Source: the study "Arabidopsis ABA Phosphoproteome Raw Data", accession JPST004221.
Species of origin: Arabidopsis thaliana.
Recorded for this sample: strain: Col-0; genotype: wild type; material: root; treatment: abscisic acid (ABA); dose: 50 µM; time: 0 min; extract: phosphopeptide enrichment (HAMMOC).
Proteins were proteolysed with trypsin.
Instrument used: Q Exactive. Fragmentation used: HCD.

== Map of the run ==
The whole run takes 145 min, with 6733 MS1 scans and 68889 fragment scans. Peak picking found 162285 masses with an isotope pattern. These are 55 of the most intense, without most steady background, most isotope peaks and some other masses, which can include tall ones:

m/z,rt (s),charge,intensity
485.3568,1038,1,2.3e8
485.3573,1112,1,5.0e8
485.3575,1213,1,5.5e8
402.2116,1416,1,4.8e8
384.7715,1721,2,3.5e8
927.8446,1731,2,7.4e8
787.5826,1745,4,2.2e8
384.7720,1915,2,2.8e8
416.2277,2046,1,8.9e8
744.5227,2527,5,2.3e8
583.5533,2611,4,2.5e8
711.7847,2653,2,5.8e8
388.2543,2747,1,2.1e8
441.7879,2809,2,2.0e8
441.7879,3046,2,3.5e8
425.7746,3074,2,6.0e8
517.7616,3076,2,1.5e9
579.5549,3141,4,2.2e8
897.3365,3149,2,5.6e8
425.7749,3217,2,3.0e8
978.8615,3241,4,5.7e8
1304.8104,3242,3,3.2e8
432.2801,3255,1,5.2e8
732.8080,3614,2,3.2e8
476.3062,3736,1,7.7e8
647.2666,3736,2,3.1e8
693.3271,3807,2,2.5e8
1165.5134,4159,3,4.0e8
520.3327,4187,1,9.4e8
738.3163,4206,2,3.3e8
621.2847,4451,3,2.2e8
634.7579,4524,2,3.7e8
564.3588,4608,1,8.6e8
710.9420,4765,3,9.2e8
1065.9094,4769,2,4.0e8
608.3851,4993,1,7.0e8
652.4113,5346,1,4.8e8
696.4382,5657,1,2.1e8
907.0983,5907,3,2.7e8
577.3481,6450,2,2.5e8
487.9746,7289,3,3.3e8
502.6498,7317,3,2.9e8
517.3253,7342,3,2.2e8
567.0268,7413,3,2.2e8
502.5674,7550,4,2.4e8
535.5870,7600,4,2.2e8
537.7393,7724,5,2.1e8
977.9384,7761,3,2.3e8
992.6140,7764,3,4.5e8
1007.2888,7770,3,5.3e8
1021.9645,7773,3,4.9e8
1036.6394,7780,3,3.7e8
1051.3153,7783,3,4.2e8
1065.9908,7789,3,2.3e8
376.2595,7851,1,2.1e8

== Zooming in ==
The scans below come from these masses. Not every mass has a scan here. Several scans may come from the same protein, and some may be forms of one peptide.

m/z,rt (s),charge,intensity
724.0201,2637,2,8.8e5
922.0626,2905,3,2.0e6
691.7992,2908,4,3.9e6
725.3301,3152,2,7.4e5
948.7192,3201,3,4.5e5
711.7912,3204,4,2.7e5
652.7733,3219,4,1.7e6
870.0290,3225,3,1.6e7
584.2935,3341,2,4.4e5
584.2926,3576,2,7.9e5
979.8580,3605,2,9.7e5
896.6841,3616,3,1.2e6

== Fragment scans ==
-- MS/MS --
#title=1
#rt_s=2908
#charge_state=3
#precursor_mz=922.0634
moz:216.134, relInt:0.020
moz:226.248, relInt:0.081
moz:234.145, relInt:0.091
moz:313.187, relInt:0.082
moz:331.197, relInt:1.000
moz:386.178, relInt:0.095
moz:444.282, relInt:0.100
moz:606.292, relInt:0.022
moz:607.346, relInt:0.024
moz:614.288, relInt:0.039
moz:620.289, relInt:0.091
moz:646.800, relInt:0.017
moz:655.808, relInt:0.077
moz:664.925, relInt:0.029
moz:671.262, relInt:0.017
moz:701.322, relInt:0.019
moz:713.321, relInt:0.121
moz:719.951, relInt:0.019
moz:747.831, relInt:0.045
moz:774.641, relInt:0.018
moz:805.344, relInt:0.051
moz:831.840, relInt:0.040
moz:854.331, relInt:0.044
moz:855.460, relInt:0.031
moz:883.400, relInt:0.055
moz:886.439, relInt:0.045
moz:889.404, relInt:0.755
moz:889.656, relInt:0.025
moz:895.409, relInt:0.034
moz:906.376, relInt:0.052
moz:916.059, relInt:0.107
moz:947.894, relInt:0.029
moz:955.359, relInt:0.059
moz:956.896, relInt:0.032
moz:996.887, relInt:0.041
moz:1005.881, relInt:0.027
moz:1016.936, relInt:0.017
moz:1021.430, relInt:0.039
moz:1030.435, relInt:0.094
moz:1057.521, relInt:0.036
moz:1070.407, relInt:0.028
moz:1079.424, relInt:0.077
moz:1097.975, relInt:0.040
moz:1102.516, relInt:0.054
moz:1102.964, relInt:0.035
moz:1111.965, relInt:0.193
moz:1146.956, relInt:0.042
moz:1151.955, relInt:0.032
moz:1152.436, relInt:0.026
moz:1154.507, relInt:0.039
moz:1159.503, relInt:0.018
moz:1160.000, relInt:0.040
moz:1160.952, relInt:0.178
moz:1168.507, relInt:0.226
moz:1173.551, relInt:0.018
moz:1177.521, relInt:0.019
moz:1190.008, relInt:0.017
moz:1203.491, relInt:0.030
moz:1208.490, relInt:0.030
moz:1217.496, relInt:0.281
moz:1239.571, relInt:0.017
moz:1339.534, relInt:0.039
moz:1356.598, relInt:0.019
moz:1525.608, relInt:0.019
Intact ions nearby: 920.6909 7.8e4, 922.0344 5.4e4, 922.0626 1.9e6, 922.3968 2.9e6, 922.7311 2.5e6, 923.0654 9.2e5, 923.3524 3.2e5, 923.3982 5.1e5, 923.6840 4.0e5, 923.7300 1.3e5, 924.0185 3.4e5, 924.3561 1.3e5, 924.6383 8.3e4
Peptide: RGGDVESGKSEHADS[+79.9663]DSDTFYIPSK
Match probability: 99%
Annotation:
- 234.145: y(2)
- 331.197: y(3)
- 444.282: y(4)
- 607.346: y(5)
- 855.460: y(7)
- 1057.521: y(9)
- 1339.534: y(11)
- 1525.608: y(13)
- 831.840: y(14)++
- 1190.008: y(21)++
- 386.178: b(4)
- 614.288: b(6)
- 701.322: b(7)
- 886.439: b(9)
- 1102.516: b(11)
- 1239.571: b(12)
- 620.289: b(12)++
- 655.808: b(13)++
- 713.321: b(14)++
- 854.331: b(16)++
- 955.359: b(18)++
- 1005.881: b(19)++
- 1079.424: b(20)++
- 1160.952: b(21)++
- 1217.496: b(22)++
- 216.134: y(2)-H2O
- 313.187: y(3)-H2O
- 1356.598: y(12)-H3PO4
- 646.800: b(13)-H2O++
- 747.831: b(15)-H3PO4++
- 805.344: b(16)-H3PO4++
- 906.376: b(18)-H3PO4++
- 956.896: b(19)-H3PO4++
- 996.887: b(19)-H2O++
- 1030.435: b(20)-H3PO4++
- 1070.407: b(20)-H2O++
- 1111.965: b(21)-H3PO4++
- 1151.955: b(21)-H2O++
- 1152.436: b(21)-NH3++
- 1168.507: b(22)-H3PO4++
- 1208.490: b(22)-H2O++
- 889.404: p-H3PO4+++
- 916.059: p-H2O+++

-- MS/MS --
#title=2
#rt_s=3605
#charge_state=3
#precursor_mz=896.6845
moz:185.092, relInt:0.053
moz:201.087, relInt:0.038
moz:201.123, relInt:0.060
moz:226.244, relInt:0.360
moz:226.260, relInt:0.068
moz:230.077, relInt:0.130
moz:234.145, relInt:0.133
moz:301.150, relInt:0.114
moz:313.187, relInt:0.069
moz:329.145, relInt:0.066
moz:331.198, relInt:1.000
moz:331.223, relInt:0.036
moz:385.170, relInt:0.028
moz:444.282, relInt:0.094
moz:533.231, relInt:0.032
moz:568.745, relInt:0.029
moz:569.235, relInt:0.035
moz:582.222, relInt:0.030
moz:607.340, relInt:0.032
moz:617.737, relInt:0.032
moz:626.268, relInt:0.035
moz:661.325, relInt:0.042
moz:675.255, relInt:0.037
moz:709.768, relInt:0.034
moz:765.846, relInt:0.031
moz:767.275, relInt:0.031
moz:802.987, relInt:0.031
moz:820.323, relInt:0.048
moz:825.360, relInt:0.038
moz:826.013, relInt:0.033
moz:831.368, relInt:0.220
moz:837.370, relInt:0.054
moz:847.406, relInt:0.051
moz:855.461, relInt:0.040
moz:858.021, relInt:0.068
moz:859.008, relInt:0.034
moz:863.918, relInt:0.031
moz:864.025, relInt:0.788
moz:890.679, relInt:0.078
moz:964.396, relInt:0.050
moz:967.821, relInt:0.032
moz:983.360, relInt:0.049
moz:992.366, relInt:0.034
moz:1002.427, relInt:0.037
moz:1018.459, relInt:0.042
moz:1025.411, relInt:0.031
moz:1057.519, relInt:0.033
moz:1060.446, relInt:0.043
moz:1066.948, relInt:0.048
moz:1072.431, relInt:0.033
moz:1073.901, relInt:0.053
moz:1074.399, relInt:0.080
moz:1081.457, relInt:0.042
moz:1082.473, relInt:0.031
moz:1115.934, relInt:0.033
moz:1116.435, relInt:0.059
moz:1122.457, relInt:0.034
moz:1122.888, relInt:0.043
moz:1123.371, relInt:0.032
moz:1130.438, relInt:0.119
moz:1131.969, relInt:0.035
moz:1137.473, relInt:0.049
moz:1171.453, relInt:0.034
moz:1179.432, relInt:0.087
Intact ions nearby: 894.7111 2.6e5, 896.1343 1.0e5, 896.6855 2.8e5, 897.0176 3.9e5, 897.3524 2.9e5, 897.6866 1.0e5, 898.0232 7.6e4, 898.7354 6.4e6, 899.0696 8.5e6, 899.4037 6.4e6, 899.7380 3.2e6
Peptide: GGDVESGKS[+79.9663]EHADS[+79.9663]DSDTFYIPSK
Match probability: 50%
Runners-up: GGDVES[+79.9663]GKSEHADS[+79.9663]DSDTFYIPSK 50%
Annotation for the first candidate:
- 234.145: y(2)
- 331.198: y(3)
- 444.282: y(4)
- 607.340: y(5)
- 855.461: y(7)
- 1057.519: y(9)
- 1115.934: y(19)++
- 820.323: y(21)+++
- 230.077: b(3)
- 329.145: b(4)
- 582.222: b(11)++
- 617.737: b(12)++
- 675.255: b(13)++
- 967.821: b(18)++
- 1122.888: b(20)++
- 1179.432: b(21)++
- 313.187: y(3)-H2O
- 1066.948: y(19)-H3PO4++
- 1171.453: y(20)-H2O++
- 533.231: b(11)-H3PO4++
- 626.268: b(13)-H3PO4++
- 709.768: b(14)-H3PO4++
- 767.275: b(15)-H3PO4++
- 992.366: b(19)-H3PO4++
- 1073.901: b(20)-H3PO4++
- 1130.438: b(21)-H3PO4++
- 301.150: a(4)
- 864.025: p-H3PO4+++
- 890.679: p-H2O+++
- 185.092: int. PS
- 1074.399: b(20)-H3PO4++ isotope
- 1116.435: y(19)++ isotope

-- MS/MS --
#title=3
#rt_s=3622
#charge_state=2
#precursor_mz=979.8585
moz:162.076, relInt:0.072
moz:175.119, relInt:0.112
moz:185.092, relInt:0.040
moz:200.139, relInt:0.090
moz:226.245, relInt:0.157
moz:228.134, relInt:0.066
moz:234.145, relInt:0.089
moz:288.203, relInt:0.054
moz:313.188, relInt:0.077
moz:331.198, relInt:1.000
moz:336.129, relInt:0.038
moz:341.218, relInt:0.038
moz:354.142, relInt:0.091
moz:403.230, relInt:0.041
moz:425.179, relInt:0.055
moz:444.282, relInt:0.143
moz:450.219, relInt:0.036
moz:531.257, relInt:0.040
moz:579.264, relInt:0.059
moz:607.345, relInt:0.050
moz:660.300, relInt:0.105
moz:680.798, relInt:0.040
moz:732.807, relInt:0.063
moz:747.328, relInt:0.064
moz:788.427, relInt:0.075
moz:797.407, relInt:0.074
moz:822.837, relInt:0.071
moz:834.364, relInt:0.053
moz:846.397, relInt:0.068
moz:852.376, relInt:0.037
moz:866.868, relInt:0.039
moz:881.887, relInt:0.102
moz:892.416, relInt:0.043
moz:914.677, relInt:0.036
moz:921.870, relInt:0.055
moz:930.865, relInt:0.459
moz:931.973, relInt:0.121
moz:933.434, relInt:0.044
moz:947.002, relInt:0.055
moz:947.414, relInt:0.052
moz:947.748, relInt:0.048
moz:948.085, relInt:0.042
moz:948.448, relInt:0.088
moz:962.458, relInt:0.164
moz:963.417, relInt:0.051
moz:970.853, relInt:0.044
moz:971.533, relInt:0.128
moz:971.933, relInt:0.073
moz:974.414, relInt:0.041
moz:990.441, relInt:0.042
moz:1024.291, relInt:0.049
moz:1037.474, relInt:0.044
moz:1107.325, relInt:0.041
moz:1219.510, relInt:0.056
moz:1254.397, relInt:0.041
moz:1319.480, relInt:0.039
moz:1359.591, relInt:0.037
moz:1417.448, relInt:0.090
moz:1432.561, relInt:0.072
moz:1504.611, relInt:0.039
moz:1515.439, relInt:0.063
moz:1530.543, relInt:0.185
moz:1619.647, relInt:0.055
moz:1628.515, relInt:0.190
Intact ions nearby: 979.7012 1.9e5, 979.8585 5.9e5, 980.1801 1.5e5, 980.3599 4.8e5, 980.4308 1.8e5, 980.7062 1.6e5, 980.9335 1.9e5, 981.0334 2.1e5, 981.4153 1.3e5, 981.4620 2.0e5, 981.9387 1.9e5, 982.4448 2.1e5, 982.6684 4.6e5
Relative to scan 1, this peptide measures about 805.47 Da lighter. Shared peaks include scan 1's y(2), y(3), y(4) and y(5).
Peptide: SEHADS[+79.9663]DSDT[+79.9663]FYIPSK
Match probability: 60%
Runners-up: SEHADSDS[+79.9663]DT[+79.9663]FYIPSK 20%; SEHADS[+79.9663]DS[+79.9663]DTFYIPSK 15%
Annotation for the first candidate:
- 234.145: y(2)
- 331.198: y(3)
- 444.282: y(4)
- 607.345: y(5)
- 354.142: b(3)
- 425.179: b(4)
- 1024.291: b(9)
- 1515.439: b(12)
- 1628.515: b(13)
- 313.188: y(3)-H2O
- 822.837: y(14)-H3PO4++
- 336.129: b(3)-H2O
- 1107.325: b(10)-H3PO4
- 1254.397: b(11)-H3PO4
- 1417.448: b(12)-H3PO4
- 1530.543: b(13)-H3PO4
- 930.865: p-H3PO4++
- 970.853: p-H2O++
- 185.092: int. PS

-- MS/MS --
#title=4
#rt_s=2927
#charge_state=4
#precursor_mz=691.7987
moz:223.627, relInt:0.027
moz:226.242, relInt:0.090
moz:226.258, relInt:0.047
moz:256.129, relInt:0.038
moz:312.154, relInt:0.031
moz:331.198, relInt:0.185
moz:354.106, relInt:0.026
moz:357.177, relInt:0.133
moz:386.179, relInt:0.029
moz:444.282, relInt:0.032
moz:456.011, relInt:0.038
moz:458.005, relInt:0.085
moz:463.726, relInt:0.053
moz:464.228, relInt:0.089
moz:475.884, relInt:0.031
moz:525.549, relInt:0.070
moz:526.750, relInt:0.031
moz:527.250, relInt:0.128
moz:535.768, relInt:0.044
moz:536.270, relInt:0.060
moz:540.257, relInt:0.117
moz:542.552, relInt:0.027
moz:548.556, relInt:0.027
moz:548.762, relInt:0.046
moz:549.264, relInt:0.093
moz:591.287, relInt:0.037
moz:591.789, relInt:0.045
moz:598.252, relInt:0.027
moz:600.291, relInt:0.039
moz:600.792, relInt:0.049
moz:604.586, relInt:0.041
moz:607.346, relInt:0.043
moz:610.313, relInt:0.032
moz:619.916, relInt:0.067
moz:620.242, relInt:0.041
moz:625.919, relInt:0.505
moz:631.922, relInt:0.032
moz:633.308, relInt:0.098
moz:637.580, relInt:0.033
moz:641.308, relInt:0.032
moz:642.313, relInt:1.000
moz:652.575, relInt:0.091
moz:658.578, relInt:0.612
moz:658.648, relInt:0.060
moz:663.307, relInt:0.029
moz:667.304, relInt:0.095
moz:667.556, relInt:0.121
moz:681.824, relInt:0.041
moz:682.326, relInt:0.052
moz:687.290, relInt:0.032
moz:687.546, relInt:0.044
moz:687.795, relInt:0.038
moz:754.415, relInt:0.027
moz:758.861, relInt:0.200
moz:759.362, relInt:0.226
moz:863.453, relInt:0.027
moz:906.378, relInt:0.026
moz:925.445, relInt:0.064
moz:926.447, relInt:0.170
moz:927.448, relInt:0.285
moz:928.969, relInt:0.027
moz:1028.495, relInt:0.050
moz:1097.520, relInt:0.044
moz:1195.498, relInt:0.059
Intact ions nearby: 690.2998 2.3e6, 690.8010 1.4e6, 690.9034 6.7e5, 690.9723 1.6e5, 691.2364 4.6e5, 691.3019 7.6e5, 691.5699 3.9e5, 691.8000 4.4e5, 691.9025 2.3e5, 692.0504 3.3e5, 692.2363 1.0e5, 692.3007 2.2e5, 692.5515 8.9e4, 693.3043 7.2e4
Peptide: RGGDVESGKSEHADSDS[+79.9663]DTFYIPSK
Match probability: 30%
Runners-up: RGGDVESGKSEHADS[+79.9663]DSDTFYIPSK 30%; RGGDVESGKS[+79.9663]EHADSDSDTFYIPSK 15%; RGGDVES[+79.9663]GKSEHADSDSDTFYIPSK 10%
Annotation for the first candidate:
- 331.198: y(3)
- 444.282: y(4)
- 607.346: y(5)
- 754.415: y(6)
- 386.179: b(4)
- 475.884: b(14)+++
- 906.378: b(18)-H3PO4++
- 667.304: p-H3PO4++++
- 687.546: p-NH3++++
- 667.556: p-H3PO4++++ isotope
- 687.795: p-NH3++++ isotope

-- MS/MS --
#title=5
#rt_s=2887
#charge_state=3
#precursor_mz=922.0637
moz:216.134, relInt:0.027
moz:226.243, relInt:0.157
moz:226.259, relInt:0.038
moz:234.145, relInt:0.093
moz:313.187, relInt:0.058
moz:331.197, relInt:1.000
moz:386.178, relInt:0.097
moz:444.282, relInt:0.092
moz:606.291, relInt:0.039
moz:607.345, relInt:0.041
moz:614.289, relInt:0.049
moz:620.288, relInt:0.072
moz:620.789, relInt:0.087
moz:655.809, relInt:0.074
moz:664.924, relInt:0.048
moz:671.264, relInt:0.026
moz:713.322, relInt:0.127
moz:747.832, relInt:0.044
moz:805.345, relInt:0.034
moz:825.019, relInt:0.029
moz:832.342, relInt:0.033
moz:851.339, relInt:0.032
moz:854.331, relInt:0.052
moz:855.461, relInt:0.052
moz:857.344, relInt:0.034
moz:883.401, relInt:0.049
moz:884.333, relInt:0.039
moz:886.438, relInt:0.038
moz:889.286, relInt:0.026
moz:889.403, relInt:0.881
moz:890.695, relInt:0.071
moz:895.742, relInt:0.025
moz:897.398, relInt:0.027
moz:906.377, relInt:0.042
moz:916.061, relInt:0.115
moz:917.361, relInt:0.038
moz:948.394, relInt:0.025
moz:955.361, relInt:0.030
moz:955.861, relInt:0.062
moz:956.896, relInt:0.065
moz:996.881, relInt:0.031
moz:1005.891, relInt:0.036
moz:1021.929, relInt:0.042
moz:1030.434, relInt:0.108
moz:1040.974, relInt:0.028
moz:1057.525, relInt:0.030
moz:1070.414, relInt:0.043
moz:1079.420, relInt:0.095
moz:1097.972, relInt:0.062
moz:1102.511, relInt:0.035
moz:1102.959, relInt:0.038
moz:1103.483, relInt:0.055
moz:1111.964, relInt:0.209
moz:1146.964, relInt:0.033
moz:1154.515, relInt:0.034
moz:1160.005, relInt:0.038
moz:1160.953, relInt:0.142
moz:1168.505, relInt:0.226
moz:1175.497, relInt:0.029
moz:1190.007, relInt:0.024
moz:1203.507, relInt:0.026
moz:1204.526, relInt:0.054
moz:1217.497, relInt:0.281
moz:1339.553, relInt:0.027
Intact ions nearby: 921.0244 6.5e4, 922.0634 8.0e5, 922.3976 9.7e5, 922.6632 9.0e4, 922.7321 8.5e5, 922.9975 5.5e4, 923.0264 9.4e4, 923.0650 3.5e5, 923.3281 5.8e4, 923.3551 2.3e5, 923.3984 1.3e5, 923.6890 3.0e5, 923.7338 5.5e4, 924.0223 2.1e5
The same precursor as scan 1 and at about the same time. Recurring here: that scan's y(2), y(3), y(4), y(5), y(7), y(9), y(11) and y(21)++.
Peptide: RGGDVESGKSEHADS[+79.9663]DSDTFYIPSK
Match probability: 99%
Annotation:
- 234.145: y(2)
- 331.197: y(3)
- 444.282: y(4)
- 607.345: y(5)
- 855.461: y(7)
- 1057.525: y(9)
- 1339.553: y(11)
- 1190.007: y(21)++
- 386.178: b(4)
- 614.289: b(6)
- 886.438: b(9)
- 1102.511: b(11)
- 620.288: b(12)++
- 655.809: b(13)++
- 713.322: b(14)++
- 854.331: b(16)++
- 955.361: b(18)++
- 1005.891: b(19)++
- 1079.420: b(20)++
- 1160.953: b(21)++
- 1217.497: b(22)++
- 216.134: y(2)-H2O
- 313.187: y(3)-H2O
- 747.832: b(15)-H3PO4++
- 805.345: b(16)-H3PO4++
- 906.377: b(18)-H3PO4++
- 956.896: b(19)-H3PO4++
- 996.881: b(19)-H2O++
- 1030.434: b(20)-H3PO4++
- 1070.414: b(20)-H2O++
- 1111.964: b(21)-H3PO4++
- 1168.505: b(22)-H3PO4++
- 889.403: p-H3PO4+++
- 916.061: p-H2O+++
- 620.789: b(12)++ isotope
- 955.861: b(18)++ isotope

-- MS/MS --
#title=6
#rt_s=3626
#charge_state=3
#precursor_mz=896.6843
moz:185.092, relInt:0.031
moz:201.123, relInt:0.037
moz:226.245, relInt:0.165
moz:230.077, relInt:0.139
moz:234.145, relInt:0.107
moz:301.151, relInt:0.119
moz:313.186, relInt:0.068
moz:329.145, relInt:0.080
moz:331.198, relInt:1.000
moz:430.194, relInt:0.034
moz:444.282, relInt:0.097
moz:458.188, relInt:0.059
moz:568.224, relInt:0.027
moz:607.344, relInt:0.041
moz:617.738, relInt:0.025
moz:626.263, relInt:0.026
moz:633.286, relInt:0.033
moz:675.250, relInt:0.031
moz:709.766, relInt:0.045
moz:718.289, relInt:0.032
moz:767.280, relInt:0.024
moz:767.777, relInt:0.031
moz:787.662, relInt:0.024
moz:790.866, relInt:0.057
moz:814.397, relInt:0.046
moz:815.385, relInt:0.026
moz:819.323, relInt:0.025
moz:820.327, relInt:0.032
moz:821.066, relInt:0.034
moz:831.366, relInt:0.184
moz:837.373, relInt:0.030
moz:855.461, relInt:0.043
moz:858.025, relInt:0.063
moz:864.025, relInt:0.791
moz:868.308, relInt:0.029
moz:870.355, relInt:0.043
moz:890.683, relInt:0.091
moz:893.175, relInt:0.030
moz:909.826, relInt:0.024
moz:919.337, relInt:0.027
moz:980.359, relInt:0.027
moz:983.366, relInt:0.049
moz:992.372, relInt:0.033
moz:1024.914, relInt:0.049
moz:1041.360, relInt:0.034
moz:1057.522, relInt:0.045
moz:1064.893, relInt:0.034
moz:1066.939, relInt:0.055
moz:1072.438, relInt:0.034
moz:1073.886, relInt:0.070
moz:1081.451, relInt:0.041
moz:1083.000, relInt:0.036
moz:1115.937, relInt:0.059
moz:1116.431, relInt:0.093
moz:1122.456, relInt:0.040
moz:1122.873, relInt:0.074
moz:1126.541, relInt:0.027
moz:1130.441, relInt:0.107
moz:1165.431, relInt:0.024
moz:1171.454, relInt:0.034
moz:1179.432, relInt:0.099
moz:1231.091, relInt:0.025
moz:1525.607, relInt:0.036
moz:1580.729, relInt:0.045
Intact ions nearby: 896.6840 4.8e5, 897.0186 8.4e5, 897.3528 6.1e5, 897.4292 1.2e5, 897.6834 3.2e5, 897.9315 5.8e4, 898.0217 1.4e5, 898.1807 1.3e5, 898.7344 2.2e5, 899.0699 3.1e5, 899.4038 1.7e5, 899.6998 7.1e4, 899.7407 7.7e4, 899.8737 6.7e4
Relative to scan 1, the neutral mass is about 76.14 Da lighter. Recurring here: scan 1's y(2), y(3), y(4), y(5), y(7), y(9) and y(13). Moved by the same mass, divided by the ion's charge: scan 1's b(13)++ to 617.738 (b(12)++ here), b(14)++ to 675.250 (b(13)++ here), b(20)++ to 1041.360 (b(19)++ here), b(22)++ to 1179.432 (b(21)++ here).
Peptide: GGDVES[+79.9663]GKSEHADS[+79.9663]DSDTFYIPSK
Match probability: 55%
Runners-up: GGDVESGKS[+79.9663]EHADS[+79.9663]DSDTFYIPSK 45%
Annotation for the first candidate:
- 234.145: y(2)
- 331.198: y(3)
- 444.282: y(4)
- 607.344: y(5)
- 855.461: y(7)
- 1057.522: y(9)
- 1525.607: y(13)
- 1115.937: y(19)++
- 820.327: y(21)+++
- 230.077: b(3)
- 329.145: b(4)
- 458.188: b(5)
- 617.738: b(12)++
- 675.250: b(13)++
- 1041.360: b(19)++
- 1179.432: b(21)++
- 313.186: y(3)-H2O
- 1066.939: y(19)-H3PO4++
- 1171.454: y(20)-H2O++
- 626.263: b(13)-H3PO4++
- 709.766: b(14)-H3PO4++
- 767.280: b(15)-H3PO4++
- 868.308: b(17)-H3PO4++
- 992.372: b(19)-H3PO4++
- 1130.441: b(21)-H3PO4++
- 301.151: a(4)
- 430.194: a(5)
- 864.025: p-H3PO4+++
- 890.683: p-H2O+++
- 185.092: int. PS
- 767.777: b(15)-H3PO4++ isotope
- 1116.431: y(19)++ isotope
Probable co-eluting peptide: EKVEAEQPSQPAQSQQQLPEGYSPIHSSEYSK [z=4] - b(7) 814.397, y(7) 837.373, b(10) 1126.541, y(14) 1580.729

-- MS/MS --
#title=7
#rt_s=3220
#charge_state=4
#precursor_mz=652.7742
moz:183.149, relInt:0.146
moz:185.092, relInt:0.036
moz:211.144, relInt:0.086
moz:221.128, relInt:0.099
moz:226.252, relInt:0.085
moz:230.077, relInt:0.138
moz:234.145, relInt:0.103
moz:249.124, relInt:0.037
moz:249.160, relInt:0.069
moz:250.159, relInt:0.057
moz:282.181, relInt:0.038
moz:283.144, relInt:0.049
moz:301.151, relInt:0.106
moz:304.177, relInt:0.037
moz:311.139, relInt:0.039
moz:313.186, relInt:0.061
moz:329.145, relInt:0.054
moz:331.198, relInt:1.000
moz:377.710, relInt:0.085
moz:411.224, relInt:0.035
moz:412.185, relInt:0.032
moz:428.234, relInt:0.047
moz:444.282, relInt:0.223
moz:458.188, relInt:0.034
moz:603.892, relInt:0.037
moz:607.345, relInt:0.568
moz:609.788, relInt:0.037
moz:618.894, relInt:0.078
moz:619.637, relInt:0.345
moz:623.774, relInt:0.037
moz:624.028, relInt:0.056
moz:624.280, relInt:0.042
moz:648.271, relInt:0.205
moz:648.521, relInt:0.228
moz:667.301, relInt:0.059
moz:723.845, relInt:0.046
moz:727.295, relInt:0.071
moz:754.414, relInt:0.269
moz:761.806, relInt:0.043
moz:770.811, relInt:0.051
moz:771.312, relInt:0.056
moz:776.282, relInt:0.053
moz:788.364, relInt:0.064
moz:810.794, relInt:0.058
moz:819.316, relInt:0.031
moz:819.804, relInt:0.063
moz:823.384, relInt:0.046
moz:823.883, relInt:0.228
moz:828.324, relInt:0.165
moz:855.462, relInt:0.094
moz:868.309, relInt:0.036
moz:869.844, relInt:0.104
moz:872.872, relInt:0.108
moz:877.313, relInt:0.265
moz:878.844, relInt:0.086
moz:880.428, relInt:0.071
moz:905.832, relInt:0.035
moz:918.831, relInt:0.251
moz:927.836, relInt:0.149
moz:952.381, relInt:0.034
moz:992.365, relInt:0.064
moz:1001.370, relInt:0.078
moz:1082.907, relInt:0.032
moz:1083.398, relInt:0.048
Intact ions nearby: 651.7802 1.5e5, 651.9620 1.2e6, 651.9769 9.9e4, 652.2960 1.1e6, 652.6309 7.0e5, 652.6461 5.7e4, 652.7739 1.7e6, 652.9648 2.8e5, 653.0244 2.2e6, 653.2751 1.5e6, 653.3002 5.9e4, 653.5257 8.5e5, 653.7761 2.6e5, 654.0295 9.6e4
Peptide: GGDVES[+79.9663]GKSEHADSDSDTFYIPSK
Match probability: 30%
Runners-up: GGDVESGKSEHADS[+79.9663]DSDTFYIPSK 30%; GGDVESGKS[+79.9663]EHADSDSDTFYIPSK 30%
Annotation for the first candidate:
- 234.145: y(2)
- 331.198: y(3)
- 444.282: y(4)
- 607.345: y(5)
- 304.177: y(5)++
- 754.414: y(6)
- 377.710: y(6)++
- 855.462: y(7)
- 428.234: y(7)++
- 230.077: b(3)
- 329.145: b(4)
- 458.188: b(5)
- 776.282: b(15)++
- 819.804: b(16)++
- 877.313: b(17)++
- 927.836: b(18)++
- 618.894: b(18)+++
- 1001.370: b(19)++
- 1082.907: b(20)++
- 313.186: y(3)-H2O
- 727.295: b(15)-H3PO4++
- 770.811: b(16)-H3PO4++
- 810.794: b(16)-H2O++
- 828.324: b(17)-H3PO4++
- 868.309: b(17)-H2O++
- 878.844: b(18)-H3PO4++
- 918.831: b(18)-H2O++
- 952.381: b(19)-H3PO4++
- 992.365: b(19)-H2O++
- 301.151: a(4)
- 648.271: p-H2O++++
- 648.521: p-NH3++++
- 183.149: int. IP-CO
- 185.092: int. PS
- 211.144: int. IP
- 221.128: int. TF-CO
- 249.124: int. TF
- 283.144: int. FY-CO
- 311.139: int. FY
- 412.185: int. TFY
- 771.312: b(16)-H3PO4++ isotope

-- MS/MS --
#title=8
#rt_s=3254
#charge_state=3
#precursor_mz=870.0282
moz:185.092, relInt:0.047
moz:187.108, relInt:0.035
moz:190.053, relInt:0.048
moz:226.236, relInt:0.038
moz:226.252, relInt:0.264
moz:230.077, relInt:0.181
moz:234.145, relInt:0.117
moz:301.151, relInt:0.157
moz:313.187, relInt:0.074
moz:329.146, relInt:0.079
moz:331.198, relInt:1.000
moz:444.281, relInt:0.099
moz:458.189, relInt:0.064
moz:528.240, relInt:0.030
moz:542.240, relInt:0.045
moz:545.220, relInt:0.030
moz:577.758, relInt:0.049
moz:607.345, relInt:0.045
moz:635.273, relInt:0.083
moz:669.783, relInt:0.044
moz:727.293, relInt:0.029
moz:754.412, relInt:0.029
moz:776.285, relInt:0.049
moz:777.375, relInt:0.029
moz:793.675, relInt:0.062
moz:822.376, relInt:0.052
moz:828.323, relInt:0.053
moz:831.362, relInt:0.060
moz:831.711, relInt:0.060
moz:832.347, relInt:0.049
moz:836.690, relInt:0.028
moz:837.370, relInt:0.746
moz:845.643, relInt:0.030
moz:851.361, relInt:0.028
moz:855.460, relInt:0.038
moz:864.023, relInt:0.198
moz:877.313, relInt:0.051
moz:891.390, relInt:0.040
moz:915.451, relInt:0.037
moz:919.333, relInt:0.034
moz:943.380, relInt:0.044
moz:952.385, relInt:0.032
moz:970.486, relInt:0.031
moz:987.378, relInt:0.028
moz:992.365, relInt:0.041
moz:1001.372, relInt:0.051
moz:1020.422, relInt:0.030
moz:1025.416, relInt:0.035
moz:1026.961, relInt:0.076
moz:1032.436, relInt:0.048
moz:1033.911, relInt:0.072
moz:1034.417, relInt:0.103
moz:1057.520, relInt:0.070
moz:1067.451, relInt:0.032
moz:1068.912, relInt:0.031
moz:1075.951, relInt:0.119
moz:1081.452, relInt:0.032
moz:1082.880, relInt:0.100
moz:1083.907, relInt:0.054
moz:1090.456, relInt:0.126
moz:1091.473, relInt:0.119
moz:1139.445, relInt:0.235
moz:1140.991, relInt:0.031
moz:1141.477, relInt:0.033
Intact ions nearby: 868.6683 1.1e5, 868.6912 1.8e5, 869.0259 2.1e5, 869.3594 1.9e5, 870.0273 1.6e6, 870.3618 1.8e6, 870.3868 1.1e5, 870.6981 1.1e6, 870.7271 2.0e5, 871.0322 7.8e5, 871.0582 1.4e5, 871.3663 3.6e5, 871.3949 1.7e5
Against scan 1, the neutral mass is about 156.11 Da lighter. Shared peaks include scan 1's y(2), y(3), y(4), y(5), y(7) and y(9). Moved by the same mass, divided by the ion's charge: that scan's b(4) to 230.077 (b(3) here), b(6) to 458.189 (b(5) here), b(7) to 545.220 (b(6) here), b(12)++ to 542.240 (b(11)++ here), b(13)++ to 577.758 (b(12)++ here).
Peptide: GGDVESGKSEHADS[+79.9663]DSDTFYIPSK
Match probability: 99%
Annotation:
- 234.145: y(2)
- 331.198: y(3)
- 444.281: y(4)
- 607.345: y(5)
- 754.412: y(6)
- 855.460: y(7)
- 970.486: y(8)
- 1057.520: y(9)
- 1032.436: y(18)++
- 1075.951: y(19)++
- 793.675: y(21)+++
- 230.077: b(3)
- 329.146: b(4)
- 458.189: b(5)
- 545.220: b(6)
- 542.240: b(11)++
- 577.758: b(12)++
- 635.273: b(13)++
- 776.285: b(15)++
- 877.313: b(17)++
- 1001.372: b(19)++
- 1139.445: b(21)++
- 313.187: y(3)-H2O
- 1026.961: y(19)-H3PO4++
- 1091.473: y(20)-H3PO4++
- 669.783: b(14)-H3PO4++
- 727.293: b(15)-H3PO4++
- 828.323: b(17)-H3PO4++
- 952.385: b(19)-H3PO4++
- 992.365: b(19)-H2O++
- 1033.911: b(20)-H3PO4++
- 1090.456: b(21)-H3PO4++
- 301.151: a(4)
- 837.370: p-H3PO4+++
- 864.023: p-H2O+++
- 185.092: int. PS
- 1034.417: b(20)-H3PO4++ isotope

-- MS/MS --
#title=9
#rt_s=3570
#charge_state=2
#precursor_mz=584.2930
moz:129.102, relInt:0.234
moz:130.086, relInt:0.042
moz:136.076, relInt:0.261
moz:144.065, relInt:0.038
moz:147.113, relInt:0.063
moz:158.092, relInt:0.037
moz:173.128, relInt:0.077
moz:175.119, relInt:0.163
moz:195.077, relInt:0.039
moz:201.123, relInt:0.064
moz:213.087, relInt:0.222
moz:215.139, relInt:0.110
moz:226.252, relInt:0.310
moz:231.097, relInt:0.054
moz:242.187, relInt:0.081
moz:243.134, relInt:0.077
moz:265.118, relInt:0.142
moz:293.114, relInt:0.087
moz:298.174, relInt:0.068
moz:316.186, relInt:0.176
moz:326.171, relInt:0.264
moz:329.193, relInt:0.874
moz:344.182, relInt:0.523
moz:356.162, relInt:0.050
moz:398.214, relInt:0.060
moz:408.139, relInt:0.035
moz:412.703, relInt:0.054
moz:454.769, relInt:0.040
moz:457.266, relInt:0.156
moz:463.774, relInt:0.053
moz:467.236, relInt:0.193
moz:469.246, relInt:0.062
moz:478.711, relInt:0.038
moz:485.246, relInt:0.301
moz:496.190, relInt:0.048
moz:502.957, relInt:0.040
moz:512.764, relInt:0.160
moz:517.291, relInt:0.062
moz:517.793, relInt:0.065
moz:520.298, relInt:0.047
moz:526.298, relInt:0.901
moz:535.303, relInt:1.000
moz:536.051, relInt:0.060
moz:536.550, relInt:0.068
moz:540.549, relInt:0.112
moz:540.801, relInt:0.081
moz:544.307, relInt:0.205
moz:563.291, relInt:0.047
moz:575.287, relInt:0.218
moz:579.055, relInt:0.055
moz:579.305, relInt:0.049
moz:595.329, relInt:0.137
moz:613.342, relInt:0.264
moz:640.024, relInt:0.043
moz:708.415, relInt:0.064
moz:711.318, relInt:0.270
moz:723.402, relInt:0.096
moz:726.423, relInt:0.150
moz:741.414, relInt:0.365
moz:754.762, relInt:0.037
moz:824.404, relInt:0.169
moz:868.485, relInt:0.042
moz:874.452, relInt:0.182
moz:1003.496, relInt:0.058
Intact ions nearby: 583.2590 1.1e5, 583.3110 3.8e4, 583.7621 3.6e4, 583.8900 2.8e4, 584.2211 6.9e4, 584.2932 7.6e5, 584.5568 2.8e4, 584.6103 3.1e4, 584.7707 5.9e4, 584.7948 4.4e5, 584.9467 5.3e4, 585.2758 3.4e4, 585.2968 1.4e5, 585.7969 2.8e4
Peptide: [+42.0106]-TSLLKSS[+79.9663]PGR
Match probability: 99%
Annotation:
- 175.119: y(1)
- 329.193: y(3)
- 496.190: y(4)
- 711.318: y(6)
- 356.162: y(6)++
- 824.404: y(7)
- 412.703: y(7)++
- 469.246: y(8)++
- 512.764: y(9)++
- 144.065: b(1)
- 231.097: b(2)
- 344.182: b(3)
- 457.266: b(4)
- 158.092: y(1)-NH3
- 398.214: y(4)-H3PO4
- 485.246: y(5)-H3PO4
- 613.342: y(6)-H3PO4
- 726.423: y(7)-H3PO4
- 463.774: y(9)-H3PO4++
- 213.087: b(2)-H2O
- 326.171: b(3)-H2O
- 741.414: b(7)-H3PO4
- 316.186: a(3)
- 535.303: p-H3PO4++
- 575.287: p-H2O++
- 173.128: int. SL-CO
- 201.123: int. SL
- 242.187: int. LK

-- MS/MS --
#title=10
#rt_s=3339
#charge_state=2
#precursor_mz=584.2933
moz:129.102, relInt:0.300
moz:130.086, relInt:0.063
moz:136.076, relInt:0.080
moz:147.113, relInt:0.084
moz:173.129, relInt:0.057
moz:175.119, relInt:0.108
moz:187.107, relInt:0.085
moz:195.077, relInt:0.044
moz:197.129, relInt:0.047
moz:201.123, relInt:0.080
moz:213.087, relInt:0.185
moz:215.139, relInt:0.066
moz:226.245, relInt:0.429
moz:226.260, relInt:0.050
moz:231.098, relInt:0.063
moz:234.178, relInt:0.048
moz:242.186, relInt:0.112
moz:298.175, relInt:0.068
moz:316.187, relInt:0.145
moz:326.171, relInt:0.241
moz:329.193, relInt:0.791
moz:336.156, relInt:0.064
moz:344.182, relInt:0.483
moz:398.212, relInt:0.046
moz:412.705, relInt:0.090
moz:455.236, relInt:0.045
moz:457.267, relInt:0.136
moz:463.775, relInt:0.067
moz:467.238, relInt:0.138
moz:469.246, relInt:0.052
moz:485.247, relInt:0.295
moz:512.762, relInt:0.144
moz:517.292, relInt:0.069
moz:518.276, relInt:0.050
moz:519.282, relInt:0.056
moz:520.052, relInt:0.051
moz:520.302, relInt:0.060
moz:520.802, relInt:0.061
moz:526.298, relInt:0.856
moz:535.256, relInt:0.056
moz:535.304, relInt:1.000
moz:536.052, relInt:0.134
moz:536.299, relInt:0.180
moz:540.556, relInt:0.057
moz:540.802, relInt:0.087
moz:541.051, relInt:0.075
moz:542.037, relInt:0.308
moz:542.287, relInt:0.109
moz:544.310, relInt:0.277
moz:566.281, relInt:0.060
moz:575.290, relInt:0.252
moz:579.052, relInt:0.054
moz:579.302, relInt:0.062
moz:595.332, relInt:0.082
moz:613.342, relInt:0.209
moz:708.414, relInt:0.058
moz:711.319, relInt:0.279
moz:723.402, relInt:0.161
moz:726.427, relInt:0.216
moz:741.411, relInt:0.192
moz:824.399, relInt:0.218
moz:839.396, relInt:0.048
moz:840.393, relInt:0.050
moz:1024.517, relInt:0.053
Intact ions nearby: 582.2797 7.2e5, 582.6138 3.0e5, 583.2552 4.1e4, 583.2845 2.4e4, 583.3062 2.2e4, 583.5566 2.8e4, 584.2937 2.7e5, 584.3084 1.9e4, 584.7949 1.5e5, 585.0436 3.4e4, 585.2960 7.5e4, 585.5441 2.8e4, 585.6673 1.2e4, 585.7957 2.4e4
The same precursor as scan 9, but 4 min earlier. Shared peaks include scan 9's b(4), y(1), y(3), y(6), y(7), y(7)++, y(8)++ and y(9)++.
Peptide: [+42.0106]-TSLLKSS[+79.9663]PGR
Match probability: 98%
Annotation:
- 175.119: y(1)
- 329.193: y(3)
- 711.319: y(6)
- 824.399: y(7)
- 412.705: y(7)++
- 469.246: y(8)++
- 1024.517: y(9)
- 512.762: y(9)++
- 231.098: b(2)
- 344.182: b(3)
- 457.267: b(4)
- 839.396: b(7)
- 398.212: y(4)-H3PO4
- 485.247: y(5)-H3PO4
- 613.342: y(6)-H3PO4
- 726.427: y(7)-H3PO4
- 463.775: y(9)-H3PO4++
- 213.087: b(2)-H2O
- 326.171: b(3)-H2O
- 741.411: b(7)-H3PO4
- 316.187: a(3)
- 535.304: p-H3PO4++
- 575.290: p-H2O++
- 173.129: int. SL-CO
- 201.123: int. SL
- 242.186: int. LK
- 840.393: b(7) isotope

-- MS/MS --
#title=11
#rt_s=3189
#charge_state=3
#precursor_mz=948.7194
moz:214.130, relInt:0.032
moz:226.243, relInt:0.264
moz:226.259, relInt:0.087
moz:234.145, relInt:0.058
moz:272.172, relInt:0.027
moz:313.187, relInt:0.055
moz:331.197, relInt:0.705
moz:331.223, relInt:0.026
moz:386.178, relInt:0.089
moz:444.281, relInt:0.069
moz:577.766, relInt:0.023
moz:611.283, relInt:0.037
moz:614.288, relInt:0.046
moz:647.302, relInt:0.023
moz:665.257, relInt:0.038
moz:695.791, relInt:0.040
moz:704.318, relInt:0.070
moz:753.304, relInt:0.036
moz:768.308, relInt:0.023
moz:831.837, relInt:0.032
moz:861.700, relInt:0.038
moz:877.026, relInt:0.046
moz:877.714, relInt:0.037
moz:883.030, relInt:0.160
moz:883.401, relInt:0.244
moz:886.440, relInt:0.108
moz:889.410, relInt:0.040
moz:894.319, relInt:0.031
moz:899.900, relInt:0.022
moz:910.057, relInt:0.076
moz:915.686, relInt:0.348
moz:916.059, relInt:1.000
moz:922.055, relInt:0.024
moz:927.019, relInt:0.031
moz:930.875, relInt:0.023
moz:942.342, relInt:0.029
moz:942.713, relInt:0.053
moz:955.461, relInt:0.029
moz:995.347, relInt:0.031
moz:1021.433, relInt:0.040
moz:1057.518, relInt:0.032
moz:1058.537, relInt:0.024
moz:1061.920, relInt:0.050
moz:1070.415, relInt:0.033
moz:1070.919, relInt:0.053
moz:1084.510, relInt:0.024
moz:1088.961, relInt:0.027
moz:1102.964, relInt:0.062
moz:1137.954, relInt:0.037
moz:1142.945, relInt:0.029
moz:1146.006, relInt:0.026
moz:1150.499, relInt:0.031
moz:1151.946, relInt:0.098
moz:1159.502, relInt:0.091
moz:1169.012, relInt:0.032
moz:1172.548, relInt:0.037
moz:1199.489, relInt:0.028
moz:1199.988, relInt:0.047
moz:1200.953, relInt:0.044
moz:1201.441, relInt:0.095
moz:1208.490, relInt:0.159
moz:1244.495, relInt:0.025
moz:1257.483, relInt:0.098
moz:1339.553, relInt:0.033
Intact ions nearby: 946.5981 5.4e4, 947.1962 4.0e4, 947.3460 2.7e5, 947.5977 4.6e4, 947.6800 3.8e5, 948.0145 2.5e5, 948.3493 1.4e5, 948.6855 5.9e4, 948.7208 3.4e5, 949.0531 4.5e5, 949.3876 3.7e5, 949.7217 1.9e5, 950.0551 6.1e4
Against scan 5, this peptide measures about 79.97 Da heavier. The peaks in common include scan 5's b(4), b(6), b(9), y(2), y(3), y(4), y(9) and y(11). Moved by the same mass, divided by the ion's charge: that scan's b(13)++ to 695.791, b(14)++ to 753.304, b(16)++ to 894.319, b(18)++ to 995.347, b(22)++ to 1257.483.
Peptide: RGGDVESGKS[+79.9663]EHADS[+79.9663]DSDTFYIPSK
Match probability: 95%
Annotation:
- 234.145: y(2)
- 331.197: y(3)
- 444.281: y(4)
- 1057.518: y(9)
- 1172.548: y(10)
- 1339.553: y(11)
- 831.837: y(14)++
- 214.130: b(2)
- 386.178: b(4)
- 614.288: b(6)
- 886.440: b(9)
- 695.791: b(13)++
- 753.304: b(14)++
- 894.319: b(16)++
- 995.347: b(18)++
- 1257.483: b(22)++
- 313.187: y(3)-H2O
- 577.766: y(10)-H2O++
- 930.875: y(16)-H3PO4++
- 955.461: b(10)-H3PO4
- 1084.510: b(11)-H3PO4
- 611.283: b(12)-H3PO4++
- 704.318: b(14)-H3PO4++
- 1070.415: b(20)-H3PO4++
- 1151.946: b(21)-H3PO4++
- 1208.490: b(22)-H3PO4++
- 916.059: p-H3PO4+++
- 942.713: p-H2O+++
- 1070.919: b(20)-H3PO4++ isotope

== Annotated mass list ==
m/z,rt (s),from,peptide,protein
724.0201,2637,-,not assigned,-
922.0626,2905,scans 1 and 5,RGGDVESGKSEHADS[+79.9663]DSDTFYIPSK,ACA8
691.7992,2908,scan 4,RGGDVESGKSEHADSDS[+79.9663]DTFYIPSK (site uncertain),ACA8
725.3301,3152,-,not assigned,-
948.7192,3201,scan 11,RGGDVESGKS[+79.9663]EHADS[+79.9663]DSDTFYIPSK,ACA8
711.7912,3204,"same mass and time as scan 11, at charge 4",RGGDVESGKS[+79.9663]EHADS[+79.9663]DSDTFYIPSK,ACA8
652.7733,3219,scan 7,GGDVES[+79.9663]GKSEHADSDSDTFYIPSK (site uncertain),ACA8
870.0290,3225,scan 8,GGDVESGKSEHADS[+79.9663]DSDTFYIPSK,ACA8
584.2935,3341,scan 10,[+42.0106]-TSLLKSS[+79.9663]PGR,ACA8
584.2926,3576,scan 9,[+42.0106]-TSLLKSS[+79.9663]PGR,ACA8
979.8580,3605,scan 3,SEHADS[+79.9663]DSDT[+79.9663]FYIPSK (site uncertain),ACA8
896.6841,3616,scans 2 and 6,GGDVES[+79.9663]GKSEHADS[+79.9663]DSDTFYIPSK (site uncertain),ACA8

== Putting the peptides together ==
- Scans 1, 2, 3, 4, 5, 6, 7, 8, 9, 10 and 11: 4 peptides of Calcium-transporting ATPase 8, plasma membrane-type (ACA8, Q9LF79). These scans cover residues 2-11 and 13-37 of its 1074 residues.